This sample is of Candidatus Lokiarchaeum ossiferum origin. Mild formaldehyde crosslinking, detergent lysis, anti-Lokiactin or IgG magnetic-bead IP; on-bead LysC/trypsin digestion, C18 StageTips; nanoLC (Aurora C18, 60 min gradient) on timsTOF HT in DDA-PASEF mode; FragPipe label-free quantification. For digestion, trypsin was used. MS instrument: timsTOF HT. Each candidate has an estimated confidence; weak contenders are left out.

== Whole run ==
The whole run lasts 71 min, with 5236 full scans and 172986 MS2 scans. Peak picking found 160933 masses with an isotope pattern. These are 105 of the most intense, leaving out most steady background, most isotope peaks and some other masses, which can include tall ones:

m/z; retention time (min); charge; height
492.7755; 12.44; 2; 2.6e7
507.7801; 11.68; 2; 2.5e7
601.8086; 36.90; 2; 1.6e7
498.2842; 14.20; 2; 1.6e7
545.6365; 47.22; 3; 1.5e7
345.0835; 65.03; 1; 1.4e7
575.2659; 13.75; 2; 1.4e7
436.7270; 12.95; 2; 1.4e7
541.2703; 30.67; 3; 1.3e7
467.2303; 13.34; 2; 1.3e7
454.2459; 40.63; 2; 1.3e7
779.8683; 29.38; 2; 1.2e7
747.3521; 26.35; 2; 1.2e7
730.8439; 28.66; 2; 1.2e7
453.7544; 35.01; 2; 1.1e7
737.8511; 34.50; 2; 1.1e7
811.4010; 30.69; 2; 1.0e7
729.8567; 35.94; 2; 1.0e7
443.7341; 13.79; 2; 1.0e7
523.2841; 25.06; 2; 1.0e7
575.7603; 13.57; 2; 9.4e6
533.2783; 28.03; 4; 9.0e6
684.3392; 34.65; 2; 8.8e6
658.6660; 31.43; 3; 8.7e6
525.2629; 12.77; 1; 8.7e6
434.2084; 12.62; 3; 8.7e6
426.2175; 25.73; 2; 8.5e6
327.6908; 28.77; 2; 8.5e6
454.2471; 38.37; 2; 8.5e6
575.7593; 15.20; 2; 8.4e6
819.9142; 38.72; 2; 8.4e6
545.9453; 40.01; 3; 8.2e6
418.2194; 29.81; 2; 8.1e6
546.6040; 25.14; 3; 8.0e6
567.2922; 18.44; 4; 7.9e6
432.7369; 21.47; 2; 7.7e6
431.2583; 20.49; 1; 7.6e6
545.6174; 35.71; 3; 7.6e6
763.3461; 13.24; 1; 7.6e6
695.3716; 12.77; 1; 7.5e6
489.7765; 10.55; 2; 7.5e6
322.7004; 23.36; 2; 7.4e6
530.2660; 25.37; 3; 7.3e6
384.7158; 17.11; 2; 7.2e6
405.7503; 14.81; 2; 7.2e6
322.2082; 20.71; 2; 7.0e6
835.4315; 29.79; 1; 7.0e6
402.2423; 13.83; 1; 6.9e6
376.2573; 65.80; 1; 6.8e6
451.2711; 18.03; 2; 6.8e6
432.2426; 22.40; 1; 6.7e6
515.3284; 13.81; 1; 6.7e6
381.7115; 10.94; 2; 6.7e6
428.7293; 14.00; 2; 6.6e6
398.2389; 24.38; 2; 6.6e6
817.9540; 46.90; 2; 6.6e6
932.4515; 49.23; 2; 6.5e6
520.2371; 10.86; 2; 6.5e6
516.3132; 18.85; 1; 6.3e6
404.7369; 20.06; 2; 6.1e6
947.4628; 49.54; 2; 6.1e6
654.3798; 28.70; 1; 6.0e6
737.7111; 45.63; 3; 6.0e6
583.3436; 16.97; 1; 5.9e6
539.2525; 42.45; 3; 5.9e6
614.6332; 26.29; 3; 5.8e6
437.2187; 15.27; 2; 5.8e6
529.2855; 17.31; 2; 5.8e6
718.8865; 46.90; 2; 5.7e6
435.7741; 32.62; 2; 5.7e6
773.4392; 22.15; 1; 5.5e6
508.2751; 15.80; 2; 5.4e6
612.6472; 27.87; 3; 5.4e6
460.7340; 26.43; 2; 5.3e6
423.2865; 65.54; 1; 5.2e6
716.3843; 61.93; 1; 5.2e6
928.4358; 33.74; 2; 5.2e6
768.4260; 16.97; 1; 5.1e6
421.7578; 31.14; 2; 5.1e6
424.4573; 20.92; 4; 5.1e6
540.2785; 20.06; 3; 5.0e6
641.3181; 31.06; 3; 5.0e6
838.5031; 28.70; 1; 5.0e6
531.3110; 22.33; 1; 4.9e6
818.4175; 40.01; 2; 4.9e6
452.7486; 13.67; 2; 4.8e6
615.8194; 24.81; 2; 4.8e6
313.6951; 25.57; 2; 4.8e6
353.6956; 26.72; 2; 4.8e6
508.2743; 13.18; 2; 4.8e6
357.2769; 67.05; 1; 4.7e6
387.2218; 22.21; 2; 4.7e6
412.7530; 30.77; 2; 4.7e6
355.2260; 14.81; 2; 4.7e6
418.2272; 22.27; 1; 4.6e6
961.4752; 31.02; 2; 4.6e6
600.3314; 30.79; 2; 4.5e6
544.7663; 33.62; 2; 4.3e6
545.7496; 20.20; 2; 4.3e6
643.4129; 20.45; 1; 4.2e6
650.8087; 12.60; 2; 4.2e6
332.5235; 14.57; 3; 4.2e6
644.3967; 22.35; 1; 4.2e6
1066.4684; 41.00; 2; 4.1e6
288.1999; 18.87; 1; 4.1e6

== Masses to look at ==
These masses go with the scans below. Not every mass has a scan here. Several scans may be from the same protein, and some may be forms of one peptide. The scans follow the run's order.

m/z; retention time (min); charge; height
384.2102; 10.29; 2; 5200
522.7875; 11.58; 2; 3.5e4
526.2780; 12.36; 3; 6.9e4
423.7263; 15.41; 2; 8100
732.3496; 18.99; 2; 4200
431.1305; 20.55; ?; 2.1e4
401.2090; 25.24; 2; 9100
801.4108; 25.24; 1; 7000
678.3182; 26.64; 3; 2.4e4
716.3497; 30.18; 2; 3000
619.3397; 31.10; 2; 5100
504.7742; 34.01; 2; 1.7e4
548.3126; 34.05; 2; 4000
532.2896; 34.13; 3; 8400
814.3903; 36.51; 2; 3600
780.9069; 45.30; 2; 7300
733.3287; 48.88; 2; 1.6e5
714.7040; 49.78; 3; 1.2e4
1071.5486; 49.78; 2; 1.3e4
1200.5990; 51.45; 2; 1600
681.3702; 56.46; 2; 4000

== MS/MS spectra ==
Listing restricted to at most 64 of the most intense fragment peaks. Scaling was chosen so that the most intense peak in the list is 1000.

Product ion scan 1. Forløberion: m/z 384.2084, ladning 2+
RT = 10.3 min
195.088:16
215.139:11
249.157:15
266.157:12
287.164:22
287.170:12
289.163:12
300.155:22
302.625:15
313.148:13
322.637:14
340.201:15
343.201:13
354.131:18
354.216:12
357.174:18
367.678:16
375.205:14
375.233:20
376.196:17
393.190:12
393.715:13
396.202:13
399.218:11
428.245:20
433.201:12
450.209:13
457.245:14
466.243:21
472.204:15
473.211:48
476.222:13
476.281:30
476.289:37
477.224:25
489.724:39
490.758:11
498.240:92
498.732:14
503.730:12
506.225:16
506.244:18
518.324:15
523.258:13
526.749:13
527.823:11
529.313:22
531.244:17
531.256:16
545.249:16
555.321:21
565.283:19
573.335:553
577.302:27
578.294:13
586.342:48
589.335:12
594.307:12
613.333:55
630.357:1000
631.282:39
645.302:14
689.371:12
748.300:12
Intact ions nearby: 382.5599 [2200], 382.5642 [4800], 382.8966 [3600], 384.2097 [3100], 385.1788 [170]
Candidate: HGPTTVR
How sure: high
Not ruled out: nothing close
Peak identities: y6 = 630.357; y5 = 573.335; y6-NH3 = 613.333; y4 = 476.281; internal PTT = 300.155; y5-H2O = 555.321; y3 = 375.233; internal GPTT = 357.174; b2 = 195.088; parent-H2O++ = 375.205; b5-H2O = 476.222; b4 = 393.190; y5++ = 287.170

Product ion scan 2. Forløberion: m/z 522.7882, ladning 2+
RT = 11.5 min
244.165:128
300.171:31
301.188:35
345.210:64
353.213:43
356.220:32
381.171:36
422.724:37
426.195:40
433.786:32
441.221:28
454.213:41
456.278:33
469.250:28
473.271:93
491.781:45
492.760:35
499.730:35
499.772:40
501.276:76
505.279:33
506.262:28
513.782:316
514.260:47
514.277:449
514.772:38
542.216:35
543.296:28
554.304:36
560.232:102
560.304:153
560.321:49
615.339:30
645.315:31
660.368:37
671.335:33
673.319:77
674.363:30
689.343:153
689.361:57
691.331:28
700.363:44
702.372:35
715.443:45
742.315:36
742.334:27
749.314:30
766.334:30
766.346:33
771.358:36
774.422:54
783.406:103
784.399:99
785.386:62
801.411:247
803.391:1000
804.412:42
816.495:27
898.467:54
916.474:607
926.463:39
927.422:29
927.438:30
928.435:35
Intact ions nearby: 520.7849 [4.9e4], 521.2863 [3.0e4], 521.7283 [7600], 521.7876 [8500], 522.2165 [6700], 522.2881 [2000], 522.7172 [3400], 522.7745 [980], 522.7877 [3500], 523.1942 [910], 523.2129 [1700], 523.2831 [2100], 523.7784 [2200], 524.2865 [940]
Candidate: KLNESQTPK
How sure: moderate
Not ruled out: nothing close
Peak identities: y7 = 803.391; y8 = 916.474; parent-NH3++ = 514.277; parent-H2O++ = 513.782; b7 = 801.411; y5 = 560.304; y6 = 689.343; y2 = 244.165; b7-H2O = 783.406; y4 = 473.271; y3 = 345.210; y7-H2O = 785.386; b8 = 898.467; b6 = 700.363; y6-H2O = 671.335; b8-NH3++ = 441.221

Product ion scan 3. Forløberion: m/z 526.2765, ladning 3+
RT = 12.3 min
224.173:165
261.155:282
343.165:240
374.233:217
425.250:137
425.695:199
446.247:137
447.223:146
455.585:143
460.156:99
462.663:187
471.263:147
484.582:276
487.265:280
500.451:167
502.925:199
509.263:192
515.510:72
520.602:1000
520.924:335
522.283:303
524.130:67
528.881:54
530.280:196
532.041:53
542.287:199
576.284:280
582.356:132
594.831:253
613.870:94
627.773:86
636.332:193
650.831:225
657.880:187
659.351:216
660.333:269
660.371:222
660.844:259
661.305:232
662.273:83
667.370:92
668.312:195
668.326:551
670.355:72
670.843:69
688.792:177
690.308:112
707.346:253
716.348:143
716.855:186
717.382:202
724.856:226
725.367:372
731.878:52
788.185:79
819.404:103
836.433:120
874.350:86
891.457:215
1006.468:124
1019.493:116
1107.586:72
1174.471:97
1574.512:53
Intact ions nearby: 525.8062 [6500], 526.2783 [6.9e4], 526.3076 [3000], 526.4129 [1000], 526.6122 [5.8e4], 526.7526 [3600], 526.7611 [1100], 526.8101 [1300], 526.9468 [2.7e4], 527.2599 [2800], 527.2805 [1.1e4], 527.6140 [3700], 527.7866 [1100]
Candidate: unknown

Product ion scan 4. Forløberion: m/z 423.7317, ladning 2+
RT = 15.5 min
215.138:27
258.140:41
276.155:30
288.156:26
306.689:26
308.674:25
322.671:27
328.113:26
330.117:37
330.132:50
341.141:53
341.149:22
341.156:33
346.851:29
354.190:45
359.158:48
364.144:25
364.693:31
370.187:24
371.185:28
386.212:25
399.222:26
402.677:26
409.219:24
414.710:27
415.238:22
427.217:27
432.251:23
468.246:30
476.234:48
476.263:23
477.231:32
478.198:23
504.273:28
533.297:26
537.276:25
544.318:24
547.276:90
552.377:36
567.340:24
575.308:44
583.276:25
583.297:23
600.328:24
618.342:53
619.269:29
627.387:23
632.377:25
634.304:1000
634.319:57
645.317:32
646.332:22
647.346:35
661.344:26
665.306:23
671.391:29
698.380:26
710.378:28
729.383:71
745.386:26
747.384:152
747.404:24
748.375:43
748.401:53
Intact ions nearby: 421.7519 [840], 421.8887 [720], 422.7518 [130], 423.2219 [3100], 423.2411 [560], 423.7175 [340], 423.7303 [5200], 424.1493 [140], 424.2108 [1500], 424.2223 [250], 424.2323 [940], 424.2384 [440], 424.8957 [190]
Candidate: VISAAEEK
How sure: high
Not ruled out: nothing close
Peak identities: y6 = 634.304; y7 = 747.384; y5 = 547.276; y7-H2O = 729.383; y4 = 476.234; internal SAAE = 359.158; y2 = 276.155

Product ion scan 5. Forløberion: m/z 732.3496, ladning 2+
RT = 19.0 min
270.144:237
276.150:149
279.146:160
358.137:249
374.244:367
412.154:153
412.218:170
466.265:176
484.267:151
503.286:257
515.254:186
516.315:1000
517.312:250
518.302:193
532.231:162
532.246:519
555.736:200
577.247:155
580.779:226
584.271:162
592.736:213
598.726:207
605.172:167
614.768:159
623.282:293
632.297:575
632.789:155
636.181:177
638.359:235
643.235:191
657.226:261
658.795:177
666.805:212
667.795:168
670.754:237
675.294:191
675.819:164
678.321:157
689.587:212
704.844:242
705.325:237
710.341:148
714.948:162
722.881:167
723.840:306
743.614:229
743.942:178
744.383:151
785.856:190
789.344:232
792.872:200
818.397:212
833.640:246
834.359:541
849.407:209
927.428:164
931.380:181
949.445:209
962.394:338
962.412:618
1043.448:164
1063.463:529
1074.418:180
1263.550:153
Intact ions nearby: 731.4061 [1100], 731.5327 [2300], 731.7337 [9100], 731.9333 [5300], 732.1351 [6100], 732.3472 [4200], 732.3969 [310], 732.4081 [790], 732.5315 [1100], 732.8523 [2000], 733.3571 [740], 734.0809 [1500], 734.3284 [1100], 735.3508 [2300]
Candidate: ISSLTQNDQNESK
How sure: very high
Not ruled out: nothing close
Peak identities: y8 = 962.412; y11++ = 632.297; y7 = 834.359; y9 = 1063.463; parent-NH3++ = 723.840; y11-H2O++ = 623.282; internal QND = 358.137; b3-H2O = 270.144; y12-H2O++ = 666.805; y12++ = 675.819; y9++ = 532.231; b5-H2O = 484.267; b7 = 744.383

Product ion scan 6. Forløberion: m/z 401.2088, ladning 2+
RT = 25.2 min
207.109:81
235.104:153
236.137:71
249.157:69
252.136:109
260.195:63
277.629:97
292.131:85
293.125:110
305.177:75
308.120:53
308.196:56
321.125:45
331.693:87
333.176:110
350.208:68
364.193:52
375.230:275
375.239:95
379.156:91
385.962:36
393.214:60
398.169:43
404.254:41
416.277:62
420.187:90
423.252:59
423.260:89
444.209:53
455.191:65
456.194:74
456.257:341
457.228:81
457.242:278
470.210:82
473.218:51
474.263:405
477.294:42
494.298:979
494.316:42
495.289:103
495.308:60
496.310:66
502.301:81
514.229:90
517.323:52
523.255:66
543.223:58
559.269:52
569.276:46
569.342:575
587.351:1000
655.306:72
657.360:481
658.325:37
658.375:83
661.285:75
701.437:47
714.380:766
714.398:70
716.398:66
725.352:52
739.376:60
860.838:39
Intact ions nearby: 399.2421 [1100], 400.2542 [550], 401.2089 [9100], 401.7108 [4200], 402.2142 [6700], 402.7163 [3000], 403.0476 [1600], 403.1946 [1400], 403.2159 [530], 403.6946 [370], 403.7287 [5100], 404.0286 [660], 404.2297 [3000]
Candidate: SGYAYIK
How sure: very high
Not ruled out: nothing close
Peak identities: y4 = 494.298; y6 = 714.380; y5 = 657.360; b4 = 379.156; y3 = 423.260; b6 = 655.306; internal GYAY = 455.191; y2 = 260.195; b3 = 308.120; internal YAY = 398.169

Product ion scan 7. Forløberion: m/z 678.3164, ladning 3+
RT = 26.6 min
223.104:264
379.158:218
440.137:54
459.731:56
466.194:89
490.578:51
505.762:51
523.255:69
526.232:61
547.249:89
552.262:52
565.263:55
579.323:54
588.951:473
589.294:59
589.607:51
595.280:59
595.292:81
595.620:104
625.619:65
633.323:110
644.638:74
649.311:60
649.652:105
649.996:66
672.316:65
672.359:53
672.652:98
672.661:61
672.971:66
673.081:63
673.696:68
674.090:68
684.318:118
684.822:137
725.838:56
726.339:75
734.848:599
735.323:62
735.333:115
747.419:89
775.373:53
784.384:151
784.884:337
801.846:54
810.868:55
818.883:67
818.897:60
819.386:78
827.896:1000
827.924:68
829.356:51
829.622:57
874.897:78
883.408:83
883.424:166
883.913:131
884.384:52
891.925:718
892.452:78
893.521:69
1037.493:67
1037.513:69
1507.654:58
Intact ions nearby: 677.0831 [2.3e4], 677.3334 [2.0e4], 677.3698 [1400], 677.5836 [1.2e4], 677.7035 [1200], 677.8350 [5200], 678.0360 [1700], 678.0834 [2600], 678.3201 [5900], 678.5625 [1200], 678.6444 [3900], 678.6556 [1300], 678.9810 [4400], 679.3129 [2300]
Candidate: SYQSVTCQVTHEGHTVEK
How sure: high
Not ruled out: nothing close
Peak identities: y15++ = 827.896; y16++ = 891.925; y13++ = 734.848; a2 = 223.104; b3 = 379.158; y14++ = 784.384; y12++ iso1 = 684.822; y16-NH3++ iso1 = 883.913; y12++ = 684.318; parent-NH3+++ = 672.652; b5-H2O = 547.249; b4 = 466.194; y16-NH3++ = 883.408; y15-NH3++ = 819.386; y13-NH3++ = 726.339; y9 = 1037.493; parent-H2O+++ = 672.316; y17+++ = 649.311; y15-H2O++ = 818.897; y13-H2O++ = 725.838; y8-H2O++ = 459.731; b5 = 565.263; y14-H2O++ = 775.373

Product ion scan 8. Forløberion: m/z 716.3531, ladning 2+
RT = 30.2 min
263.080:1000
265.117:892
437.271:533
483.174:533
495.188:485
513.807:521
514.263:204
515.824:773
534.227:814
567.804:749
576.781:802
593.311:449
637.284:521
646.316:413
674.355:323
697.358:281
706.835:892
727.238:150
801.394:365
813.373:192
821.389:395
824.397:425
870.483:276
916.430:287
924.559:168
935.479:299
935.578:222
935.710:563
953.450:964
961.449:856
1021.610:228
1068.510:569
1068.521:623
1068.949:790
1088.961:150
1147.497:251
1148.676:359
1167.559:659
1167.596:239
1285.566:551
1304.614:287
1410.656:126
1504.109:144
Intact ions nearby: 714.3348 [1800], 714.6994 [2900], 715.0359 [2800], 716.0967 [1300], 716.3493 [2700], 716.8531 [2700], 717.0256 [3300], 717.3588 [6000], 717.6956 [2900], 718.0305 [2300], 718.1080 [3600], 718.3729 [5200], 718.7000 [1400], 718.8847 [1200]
Candidate: YTVDEGRPFYGK
How sure: high
Not ruled out: nothing close
Peak identities: b2 = 265.117; y9 = 1068.510; b11 = 1285.566; b7 = 821.389; y8-H2O = 935.479; y10 = 1167.596; y4 = 514.263

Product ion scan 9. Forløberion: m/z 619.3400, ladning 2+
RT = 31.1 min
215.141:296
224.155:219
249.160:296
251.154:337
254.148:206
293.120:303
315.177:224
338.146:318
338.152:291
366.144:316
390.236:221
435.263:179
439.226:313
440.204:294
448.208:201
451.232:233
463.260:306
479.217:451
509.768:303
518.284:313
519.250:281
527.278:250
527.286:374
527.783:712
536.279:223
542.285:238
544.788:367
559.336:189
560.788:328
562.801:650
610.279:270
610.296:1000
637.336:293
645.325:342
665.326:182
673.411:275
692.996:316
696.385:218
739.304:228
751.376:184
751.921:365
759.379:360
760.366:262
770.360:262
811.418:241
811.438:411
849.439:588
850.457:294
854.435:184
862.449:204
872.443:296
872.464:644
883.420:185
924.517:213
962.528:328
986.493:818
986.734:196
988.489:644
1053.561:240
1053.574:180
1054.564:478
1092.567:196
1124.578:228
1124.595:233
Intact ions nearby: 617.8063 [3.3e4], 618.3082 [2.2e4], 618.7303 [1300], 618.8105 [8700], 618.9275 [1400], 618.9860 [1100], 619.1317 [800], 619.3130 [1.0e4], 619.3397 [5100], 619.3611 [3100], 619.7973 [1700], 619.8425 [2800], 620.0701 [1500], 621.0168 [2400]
Candidate: IAEIDHAVLEK
How sure: very high
Not ruled out: nothing close
Peak identities: y10++ = 562.801; b8 = 849.439; y7 = 811.438; y9++ = 527.286; b9 = 962.528; y9-H2O++ = 518.284; y9 = 1053.561; b5 = 542.285; y10 = 1124.595; y8 = 924.517; y5 = 559.336

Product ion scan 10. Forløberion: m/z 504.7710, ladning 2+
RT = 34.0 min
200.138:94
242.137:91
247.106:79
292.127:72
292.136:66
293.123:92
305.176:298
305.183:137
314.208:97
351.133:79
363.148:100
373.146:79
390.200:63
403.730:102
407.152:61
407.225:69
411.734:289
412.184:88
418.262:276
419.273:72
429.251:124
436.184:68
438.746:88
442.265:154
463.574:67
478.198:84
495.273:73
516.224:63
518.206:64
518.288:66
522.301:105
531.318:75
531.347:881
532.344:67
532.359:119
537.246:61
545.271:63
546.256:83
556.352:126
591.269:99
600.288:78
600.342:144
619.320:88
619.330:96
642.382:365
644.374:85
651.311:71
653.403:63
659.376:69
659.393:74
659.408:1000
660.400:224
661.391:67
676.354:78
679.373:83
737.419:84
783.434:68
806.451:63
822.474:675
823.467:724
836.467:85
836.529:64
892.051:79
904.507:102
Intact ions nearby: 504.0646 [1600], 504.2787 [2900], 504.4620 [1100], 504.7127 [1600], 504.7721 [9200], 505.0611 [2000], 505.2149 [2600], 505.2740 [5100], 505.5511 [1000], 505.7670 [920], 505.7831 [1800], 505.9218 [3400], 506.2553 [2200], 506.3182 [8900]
Candidate: DAYQIISAK
How sure: very high
Not ruled out: nothing close
Peak identities: y6 = 659.408; y5 = 531.347; y7 = 822.474; y6-NH3 = 642.382; y7++ = 411.734; y4 = 418.262; internal QIIS = 442.265; y3 = 305.183; b5 = 591.269; internal IIS = 314.208; y2-H2O = 200.138; y8-NH3++ = 438.746; b4 = 478.198; internal YQ = 292.127

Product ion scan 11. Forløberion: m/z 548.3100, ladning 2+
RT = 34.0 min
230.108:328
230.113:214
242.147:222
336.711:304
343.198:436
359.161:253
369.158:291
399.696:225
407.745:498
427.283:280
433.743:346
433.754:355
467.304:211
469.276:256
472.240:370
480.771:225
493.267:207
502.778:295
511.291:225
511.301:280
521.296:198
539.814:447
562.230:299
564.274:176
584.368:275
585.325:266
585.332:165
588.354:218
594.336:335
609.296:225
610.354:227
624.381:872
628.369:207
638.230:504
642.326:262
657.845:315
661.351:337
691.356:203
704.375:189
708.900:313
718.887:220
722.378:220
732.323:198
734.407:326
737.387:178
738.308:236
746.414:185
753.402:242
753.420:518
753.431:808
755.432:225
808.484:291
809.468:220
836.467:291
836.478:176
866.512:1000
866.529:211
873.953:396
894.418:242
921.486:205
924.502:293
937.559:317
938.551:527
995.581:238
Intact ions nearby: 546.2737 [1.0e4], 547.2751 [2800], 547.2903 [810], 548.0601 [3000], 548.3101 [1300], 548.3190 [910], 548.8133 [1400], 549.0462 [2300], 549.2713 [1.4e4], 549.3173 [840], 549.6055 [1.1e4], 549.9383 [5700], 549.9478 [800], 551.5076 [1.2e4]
Candidate: TGALEIHIGGK
How sure: very high
Not ruled out: nothing close
Peak identities: y8 = 866.512; y6 = 624.381; y7 = 753.420; b4 = 343.198; b5 = 472.240; y8++ = 433.754; y9 = 937.559; y5 = 511.301; b6 = 585.325; y9++ = 469.276; internal GAL = 242.147; b7 = 722.378; b3 = 230.113; b7-H2O = 704.375

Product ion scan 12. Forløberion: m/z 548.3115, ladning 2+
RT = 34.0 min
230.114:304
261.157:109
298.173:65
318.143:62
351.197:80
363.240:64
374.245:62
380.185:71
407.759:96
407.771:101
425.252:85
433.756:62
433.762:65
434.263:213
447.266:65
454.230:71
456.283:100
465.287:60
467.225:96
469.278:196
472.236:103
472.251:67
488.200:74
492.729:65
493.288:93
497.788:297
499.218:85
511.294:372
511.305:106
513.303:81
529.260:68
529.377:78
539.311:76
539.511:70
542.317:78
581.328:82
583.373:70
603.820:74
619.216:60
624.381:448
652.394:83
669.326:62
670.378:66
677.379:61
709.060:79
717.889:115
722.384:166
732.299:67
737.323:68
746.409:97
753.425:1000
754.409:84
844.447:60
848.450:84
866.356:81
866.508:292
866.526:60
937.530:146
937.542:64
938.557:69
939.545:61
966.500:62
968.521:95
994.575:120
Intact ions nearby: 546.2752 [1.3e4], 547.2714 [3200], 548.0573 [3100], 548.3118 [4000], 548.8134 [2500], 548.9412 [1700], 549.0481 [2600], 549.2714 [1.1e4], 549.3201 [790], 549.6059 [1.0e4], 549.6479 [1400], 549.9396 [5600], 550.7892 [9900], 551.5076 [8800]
The same precursor as scan 11 and at about the same time. Shared peaks include scan 11's b7, y5, y6, y7, y8, y8++, y9 and y9++.
Candidate: TGALEIHIGGK
How sure: very high
Not ruled out: nothing close
Peak identities: y7 = 753.425; y6 = 624.381; y5 = 511.294; b3 = 230.114; y10++ = 497.788; y8 = 866.508; y9++ = 469.278; b7 = 722.384; y10 = 994.575; y3 = 261.157; b5 = 472.236; y8-NH3++ = 425.252; parent-H2O++ = 539.311; b5-H2O = 454.230; y9 = 937.542; y8++ = 433.756; y4 = 374.245

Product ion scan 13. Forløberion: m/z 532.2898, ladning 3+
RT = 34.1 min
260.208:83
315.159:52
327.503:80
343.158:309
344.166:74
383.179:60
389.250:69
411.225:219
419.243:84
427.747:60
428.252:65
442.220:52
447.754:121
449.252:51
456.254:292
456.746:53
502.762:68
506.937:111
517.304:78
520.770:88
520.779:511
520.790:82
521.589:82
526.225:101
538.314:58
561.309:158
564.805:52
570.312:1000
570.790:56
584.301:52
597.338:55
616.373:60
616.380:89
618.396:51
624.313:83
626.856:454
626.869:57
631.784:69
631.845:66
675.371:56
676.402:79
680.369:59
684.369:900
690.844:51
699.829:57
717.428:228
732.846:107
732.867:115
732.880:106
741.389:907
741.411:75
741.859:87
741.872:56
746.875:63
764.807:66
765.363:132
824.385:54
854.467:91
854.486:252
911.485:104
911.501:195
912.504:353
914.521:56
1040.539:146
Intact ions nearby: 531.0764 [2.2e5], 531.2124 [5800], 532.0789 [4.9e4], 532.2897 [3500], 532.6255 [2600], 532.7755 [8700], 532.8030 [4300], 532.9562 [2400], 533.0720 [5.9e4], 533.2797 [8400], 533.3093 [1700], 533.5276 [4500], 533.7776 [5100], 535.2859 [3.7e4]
Candidate: INDIVEGHTVQITR
How sure: very high
Not ruled out: nothing close
Peak identities: y10++ = 570.312; b7 = 741.389; b6 = 684.369; y9++ = 520.779; y11++ = 626.856; b3 = 343.158; b4 = 456.254; y7 = 854.486; y6 = 717.428; y8 = 911.501; y10-H2O++ = 561.309; y9 = 1040.539; y13-NH3++ = 732.880; y5 = 616.380; y4 = 517.304; y3 = 389.250; a4 = 428.252; y7++ = 427.747; y12-H2O++ = 675.371

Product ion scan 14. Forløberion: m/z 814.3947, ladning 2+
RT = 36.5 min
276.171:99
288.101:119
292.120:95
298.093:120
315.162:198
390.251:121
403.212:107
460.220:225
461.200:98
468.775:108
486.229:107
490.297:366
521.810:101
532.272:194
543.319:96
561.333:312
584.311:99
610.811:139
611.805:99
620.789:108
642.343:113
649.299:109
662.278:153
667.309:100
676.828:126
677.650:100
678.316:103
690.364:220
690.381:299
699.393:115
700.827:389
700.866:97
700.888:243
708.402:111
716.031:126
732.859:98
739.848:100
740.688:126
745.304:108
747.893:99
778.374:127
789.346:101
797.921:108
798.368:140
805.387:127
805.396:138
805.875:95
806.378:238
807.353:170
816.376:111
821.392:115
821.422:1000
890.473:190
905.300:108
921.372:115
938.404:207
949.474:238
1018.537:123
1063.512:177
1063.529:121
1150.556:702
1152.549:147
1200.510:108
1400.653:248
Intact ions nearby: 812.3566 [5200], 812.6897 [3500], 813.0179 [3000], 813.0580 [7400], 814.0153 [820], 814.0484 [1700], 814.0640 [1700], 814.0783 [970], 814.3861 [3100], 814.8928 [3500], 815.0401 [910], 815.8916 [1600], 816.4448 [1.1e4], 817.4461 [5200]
Candidate: INSYSNQMEATLTR
How sure: very high
Not ruled out: nothing close
Peak identities: y7 = 821.422; y10 = 1150.556; y12++ = 700.827; y4 = 490.297; y5 = 561.333; y6 = 690.381; y12 = 1400.653; y8 = 949.474; b4-H2O = 460.220; b8 = 938.404; b3 = 315.162; y9++ = 532.272; y9 = 1063.512; b7 = 807.353; b6-NH3 = 662.278; parent-H2O++ = 805.387; b8-NH3 = 921.372; b7-H2O = 789.346; y2 = 276.171; b4-NH3 = 461.200; y5-H2O = 543.319; parent-NH3++ = 805.875

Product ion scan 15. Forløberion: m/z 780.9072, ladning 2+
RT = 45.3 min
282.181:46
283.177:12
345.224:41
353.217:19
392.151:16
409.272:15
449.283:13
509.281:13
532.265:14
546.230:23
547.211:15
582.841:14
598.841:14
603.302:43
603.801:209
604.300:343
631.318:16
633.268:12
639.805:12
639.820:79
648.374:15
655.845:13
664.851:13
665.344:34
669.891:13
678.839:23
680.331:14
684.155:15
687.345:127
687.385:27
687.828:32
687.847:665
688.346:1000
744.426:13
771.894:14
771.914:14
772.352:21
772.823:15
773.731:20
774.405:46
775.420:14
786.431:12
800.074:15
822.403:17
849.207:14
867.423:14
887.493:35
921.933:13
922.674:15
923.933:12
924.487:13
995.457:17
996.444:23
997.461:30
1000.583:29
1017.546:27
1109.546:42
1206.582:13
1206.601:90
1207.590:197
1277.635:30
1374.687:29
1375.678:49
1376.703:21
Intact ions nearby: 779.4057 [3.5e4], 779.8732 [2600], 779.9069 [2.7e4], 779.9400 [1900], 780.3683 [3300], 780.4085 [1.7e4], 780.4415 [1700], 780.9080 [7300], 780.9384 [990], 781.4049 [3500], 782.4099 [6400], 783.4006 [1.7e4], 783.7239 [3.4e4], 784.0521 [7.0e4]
Candidate: no confident match

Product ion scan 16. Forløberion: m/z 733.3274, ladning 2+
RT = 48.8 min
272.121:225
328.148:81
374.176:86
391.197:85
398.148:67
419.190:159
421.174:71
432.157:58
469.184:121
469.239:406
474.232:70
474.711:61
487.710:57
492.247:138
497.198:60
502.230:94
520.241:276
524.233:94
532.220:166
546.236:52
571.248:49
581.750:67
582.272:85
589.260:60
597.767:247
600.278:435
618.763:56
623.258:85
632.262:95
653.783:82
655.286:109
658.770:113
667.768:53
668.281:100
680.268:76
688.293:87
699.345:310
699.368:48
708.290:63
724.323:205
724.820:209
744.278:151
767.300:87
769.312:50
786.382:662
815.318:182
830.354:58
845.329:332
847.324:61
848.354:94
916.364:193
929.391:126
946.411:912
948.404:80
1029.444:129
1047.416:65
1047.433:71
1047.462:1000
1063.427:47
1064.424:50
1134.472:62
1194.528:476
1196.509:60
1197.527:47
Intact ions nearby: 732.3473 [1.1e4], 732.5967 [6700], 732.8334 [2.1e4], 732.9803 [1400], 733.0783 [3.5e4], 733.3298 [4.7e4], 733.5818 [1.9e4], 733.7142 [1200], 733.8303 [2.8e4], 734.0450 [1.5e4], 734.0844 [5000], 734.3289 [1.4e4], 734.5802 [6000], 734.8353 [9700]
Candidate: GDVFTC[+57.0215]SVMHEAL
How sure: very high
Not ruled out: nothing close
Peak identities: y9 = 1047.462; y8 = 946.411; y7 = 786.382; y10 = 1194.528; y5 = 600.278; y4 = 469.239; y6 = 699.345; b5 = 520.241; y10++ = 597.767; b3 = 272.121; parent-NH3++ = 724.820; parent-H2O++ = 724.323; b4 = 419.190; a5 = 492.247; y9-H2O = 1029.444; internal MHEA = 469.184; b12-H2O++ = 658.770; b11++ = 632.262; y9++ = 524.233; b5-H2O = 502.230; b8-H2O = 848.354; b7 = 767.300; a4 = 391.197; y5-H2O = 582.272; b11-H2O++ = 623.258; b6 = 680.268; internal MHE = 398.148; b10 = 1134.472; b12++ = 667.768

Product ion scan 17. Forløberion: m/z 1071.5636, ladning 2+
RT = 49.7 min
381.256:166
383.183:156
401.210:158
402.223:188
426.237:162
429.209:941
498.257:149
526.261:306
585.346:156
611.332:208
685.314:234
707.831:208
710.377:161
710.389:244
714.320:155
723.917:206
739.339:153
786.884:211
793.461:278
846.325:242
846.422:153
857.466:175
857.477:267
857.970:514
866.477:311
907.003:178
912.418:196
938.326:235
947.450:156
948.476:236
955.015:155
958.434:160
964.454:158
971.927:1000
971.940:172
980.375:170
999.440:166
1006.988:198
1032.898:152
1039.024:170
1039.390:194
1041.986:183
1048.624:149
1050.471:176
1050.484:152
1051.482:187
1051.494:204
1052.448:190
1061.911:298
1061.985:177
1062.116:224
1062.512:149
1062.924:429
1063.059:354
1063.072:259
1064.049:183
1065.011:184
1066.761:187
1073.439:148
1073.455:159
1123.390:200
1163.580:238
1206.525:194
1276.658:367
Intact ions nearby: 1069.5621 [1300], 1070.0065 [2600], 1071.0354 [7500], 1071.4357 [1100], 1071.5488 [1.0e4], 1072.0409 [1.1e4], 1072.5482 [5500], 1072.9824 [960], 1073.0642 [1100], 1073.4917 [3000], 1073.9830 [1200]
Candidate: SQNVPIAGVILSGTTQNADTR
How sure: high
Not ruled out: nothing close
Peak identities: b4 = 429.209; y12 = 1276.658; parent-NH3++ = 1063.059; b9 = 866.477; b5 = 526.261; b7 = 710.389; y11 = 1163.580; y10 iso1 = 1051.482; y18++ = 907.003; y17++ = 857.466; y19-H2O++ = 955.015; y10 = 1050.484

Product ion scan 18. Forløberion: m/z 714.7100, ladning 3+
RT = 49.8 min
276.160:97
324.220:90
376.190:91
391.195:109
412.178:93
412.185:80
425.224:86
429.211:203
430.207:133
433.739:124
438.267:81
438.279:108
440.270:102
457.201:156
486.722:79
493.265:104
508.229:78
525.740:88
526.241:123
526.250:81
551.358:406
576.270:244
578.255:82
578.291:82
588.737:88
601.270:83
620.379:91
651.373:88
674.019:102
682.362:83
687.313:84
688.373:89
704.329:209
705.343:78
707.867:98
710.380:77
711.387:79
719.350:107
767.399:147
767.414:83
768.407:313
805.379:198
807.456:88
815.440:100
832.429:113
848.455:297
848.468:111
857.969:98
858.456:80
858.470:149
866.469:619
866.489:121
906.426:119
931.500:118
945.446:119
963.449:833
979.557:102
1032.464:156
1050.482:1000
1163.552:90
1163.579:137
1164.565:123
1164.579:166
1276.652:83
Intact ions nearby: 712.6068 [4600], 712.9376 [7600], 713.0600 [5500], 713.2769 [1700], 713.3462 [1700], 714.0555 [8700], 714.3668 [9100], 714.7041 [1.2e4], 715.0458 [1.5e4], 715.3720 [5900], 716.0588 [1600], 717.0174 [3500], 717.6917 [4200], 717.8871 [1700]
Same neutral mass as scan 17, at another charge and at about the same time. Recurring here: that scan's b4, b7, b9, y10 and y12.
Candidate: SQNVPIAGVILSGTTQNADTR
How sure: very high
Not ruled out: nothing close
Peak identities: y10 = 1050.482; y9 = 963.449; b9 = 866.469; internal PIAGVI = 551.358; y17-H2O++ = 848.455; y5 = 576.270; y6 = 704.329; b4 = 429.211; y7 = 805.379; y10-H2O = 1032.464; b8 = 767.399; y11 iso1 = 1164.565; y8 = 906.426; y9-H2O = 945.446; b9-H2O = 848.468; y3 = 391.195; b10 = 979.557; y14-H2O++ = 707.867; y11 = 1163.552; y13++ = 688.373; y10++ = 525.740; y6-NH3 = 687.313; y12 = 1276.652; internal PIAGV = 438.267; b4-NH3 = 412.185; b7 = 710.380

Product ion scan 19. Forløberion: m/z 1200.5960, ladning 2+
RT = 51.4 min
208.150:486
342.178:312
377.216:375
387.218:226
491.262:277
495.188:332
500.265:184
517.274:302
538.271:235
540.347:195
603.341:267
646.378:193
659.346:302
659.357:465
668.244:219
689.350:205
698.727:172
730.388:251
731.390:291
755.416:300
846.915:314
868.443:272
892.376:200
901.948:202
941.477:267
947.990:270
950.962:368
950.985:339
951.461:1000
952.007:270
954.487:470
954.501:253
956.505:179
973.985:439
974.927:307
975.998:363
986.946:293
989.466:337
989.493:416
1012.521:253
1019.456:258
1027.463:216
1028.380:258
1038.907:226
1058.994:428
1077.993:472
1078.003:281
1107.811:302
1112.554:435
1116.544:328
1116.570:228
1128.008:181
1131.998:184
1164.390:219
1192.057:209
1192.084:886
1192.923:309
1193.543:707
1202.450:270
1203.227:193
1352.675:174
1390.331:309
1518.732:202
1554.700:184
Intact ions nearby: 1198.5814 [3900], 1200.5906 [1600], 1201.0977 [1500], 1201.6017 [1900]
Candidate: GIINGLGEEAGTGEIC[+57.0215]VAGPQVMK
How sure: high
Not ruled out: nothing close
Peak identities: parent-NH3++ = 1192.084; b10 = 954.487; y6 = 659.357; b12 = 1112.554; y21++ = 1058.994; y9 = 989.493; y3 = 377.216; y7 = 730.388; b16-NH3 = 1554.700

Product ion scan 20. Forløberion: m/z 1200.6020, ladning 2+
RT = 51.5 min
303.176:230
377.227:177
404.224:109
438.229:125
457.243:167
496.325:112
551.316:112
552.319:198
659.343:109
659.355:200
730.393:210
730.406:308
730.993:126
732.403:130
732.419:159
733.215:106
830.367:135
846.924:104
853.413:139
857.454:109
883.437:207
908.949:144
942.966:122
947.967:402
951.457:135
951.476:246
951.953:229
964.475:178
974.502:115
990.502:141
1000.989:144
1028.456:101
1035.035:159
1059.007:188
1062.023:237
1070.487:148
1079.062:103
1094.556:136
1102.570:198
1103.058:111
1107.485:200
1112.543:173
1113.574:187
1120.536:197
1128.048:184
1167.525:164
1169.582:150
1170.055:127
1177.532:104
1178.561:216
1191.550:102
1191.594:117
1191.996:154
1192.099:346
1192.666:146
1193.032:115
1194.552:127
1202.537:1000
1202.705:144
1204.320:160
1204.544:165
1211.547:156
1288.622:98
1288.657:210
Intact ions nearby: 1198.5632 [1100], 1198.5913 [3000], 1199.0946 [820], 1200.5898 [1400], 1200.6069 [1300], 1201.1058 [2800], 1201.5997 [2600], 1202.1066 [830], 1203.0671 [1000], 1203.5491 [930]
The same precursor as scan 19 and at about the same time. Shared peaks include that scan's b12, y6, y7 and y21++.
Candidate: GIINGLGEEAGTGEIC[+57.0215]VAGPQVMK
How sure: high
Not ruled out: nothing close
Peak identities: parent-NH3++ = 1192.099; y7 = 730.393; b9 = 883.437; y6 = 659.355; y10 = 1102.570; y21++ = 1059.007; y19-H2O++ = 964.475; y3 = 377.227; b12 = 1112.543; b13 = 1169.582; b12-H2O = 1094.556; b5-NH3 = 438.229; parent-H2O++ = 1191.594; b6-NH3 = 551.316; y12 = 1288.622

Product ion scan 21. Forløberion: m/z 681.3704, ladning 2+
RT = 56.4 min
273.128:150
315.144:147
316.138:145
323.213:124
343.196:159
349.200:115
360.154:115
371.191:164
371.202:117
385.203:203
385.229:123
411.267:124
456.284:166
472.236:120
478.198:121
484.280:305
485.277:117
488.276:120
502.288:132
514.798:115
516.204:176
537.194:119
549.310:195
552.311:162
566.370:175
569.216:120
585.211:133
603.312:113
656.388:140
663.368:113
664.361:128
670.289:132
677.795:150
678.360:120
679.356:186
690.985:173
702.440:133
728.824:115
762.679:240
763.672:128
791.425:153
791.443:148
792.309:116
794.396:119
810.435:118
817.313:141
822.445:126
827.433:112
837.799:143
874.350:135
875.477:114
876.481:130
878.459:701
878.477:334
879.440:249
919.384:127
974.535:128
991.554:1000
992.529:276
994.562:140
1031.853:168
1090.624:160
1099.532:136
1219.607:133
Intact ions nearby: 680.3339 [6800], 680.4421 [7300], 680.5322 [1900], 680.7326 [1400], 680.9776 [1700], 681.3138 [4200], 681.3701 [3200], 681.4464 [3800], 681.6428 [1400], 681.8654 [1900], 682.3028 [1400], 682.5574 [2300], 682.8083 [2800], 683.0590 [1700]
Candidate: VGDVLSIESLMAK
How sure: very high
Not ruled out: nothing close
Peak identities: y9 = 991.554; y8 = 878.459; b5 = 484.280; y5 = 549.310; a5 = 456.284; b4 = 371.191; y10 = 1090.624; y7 = 791.425; y9-NH3 = 974.535; y6 = 678.360

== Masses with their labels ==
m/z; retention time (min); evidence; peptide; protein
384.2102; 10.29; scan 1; HGPTTVR; 50S ribosomal protein L15e (A0ABY6HUK7)
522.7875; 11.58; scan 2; KLNESQTPK (uncertain); -
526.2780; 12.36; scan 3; unlabelled; -
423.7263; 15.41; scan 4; VISAAEEK; DRTGG domain-containing protein (A0ABY6HPJ4)
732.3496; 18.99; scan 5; ISSLTQNDQNESK; Chromosome partition protein Smc (A0ABY6HWM7)
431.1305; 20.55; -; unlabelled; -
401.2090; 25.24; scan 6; SGYAYIK; 50S ribosomal protein L15e (A0ABY6HUK7)
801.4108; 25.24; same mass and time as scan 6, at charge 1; SGYAYIK; 50S ribosomal protein L15e (A0ABY6HUK7)
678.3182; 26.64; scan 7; SYQSVTCQVTHEGHTVEK; -
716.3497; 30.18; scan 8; YTVDEGRPFYGK; Acetyl-coenzyme A synthetase (A0ABY6HX68)
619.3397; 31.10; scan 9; IAEIDHAVLEK; Acetyl-coenzyme A synthetase (A0ABY6HX68)
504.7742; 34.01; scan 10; DAYQIISAK; DRTGG domain-containing protein (A0ABY6HPJ4)
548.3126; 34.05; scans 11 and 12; TGALEIHIGGK; Replication factor A (A0ABY6HUW6)
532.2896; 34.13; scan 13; INDIVEGHTVQITR; Replication factor A (A0ABY6HUW6)
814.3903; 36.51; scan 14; INSYSNQMEATLTR; Replication factor A (A0ABY6HUW6)
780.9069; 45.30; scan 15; unlabelled; -
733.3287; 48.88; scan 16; GDVFTC[+57.0215]SVMHEAL; -
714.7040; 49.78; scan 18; SQNVPIAGVILSGTTQNADTR; DRTGG domain-containing protein (A0ABY6HPJ4)
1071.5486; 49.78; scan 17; SQNVPIAGVILSGTTQNADTR; DRTGG domain-containing protein (A0ABY6HPJ4)
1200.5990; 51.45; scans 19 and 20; GIINGLGEEAGTGEIC[+57.0215]VAGPQVMK; Acetyl-coenzyme A synthetase (A0ABY6HX68)
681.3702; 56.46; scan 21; VGDVLSIESLMAK; Replication factor A (A0ABY6HUW6)

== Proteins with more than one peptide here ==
- Scans 1 and 6: 2 peptides of 50S ribosomal protein L15e (NEF87_002827, A0ABY6HUK7). These scans cover residues 8-14 and 37-43 of its 198 residues.
- Scans 4, 10, 17 and 18: 3 peptides of DRTGG domain-containing protein (NEF87_001707, A0ABY6HPJ4). These scans cover residues 120-128, 185-205 and 318-325 of its 373 residues.
- Scans 8, 9, 19 and 20: 3 peptides of Acetyl-coenzyme A synthetase (NEF87_003461, A0ABY6HX68). These scans cover residues 5-16, 332-342 and 422-445 of its 596 residues.
- Scans 11, 12, 13, 14 and 21: 4 peptides of Replication factor A (NEF87_002666, A0ABY6HUW6). These scans cover residues 150-160, 248-261 and 372-398 of its 579 residues.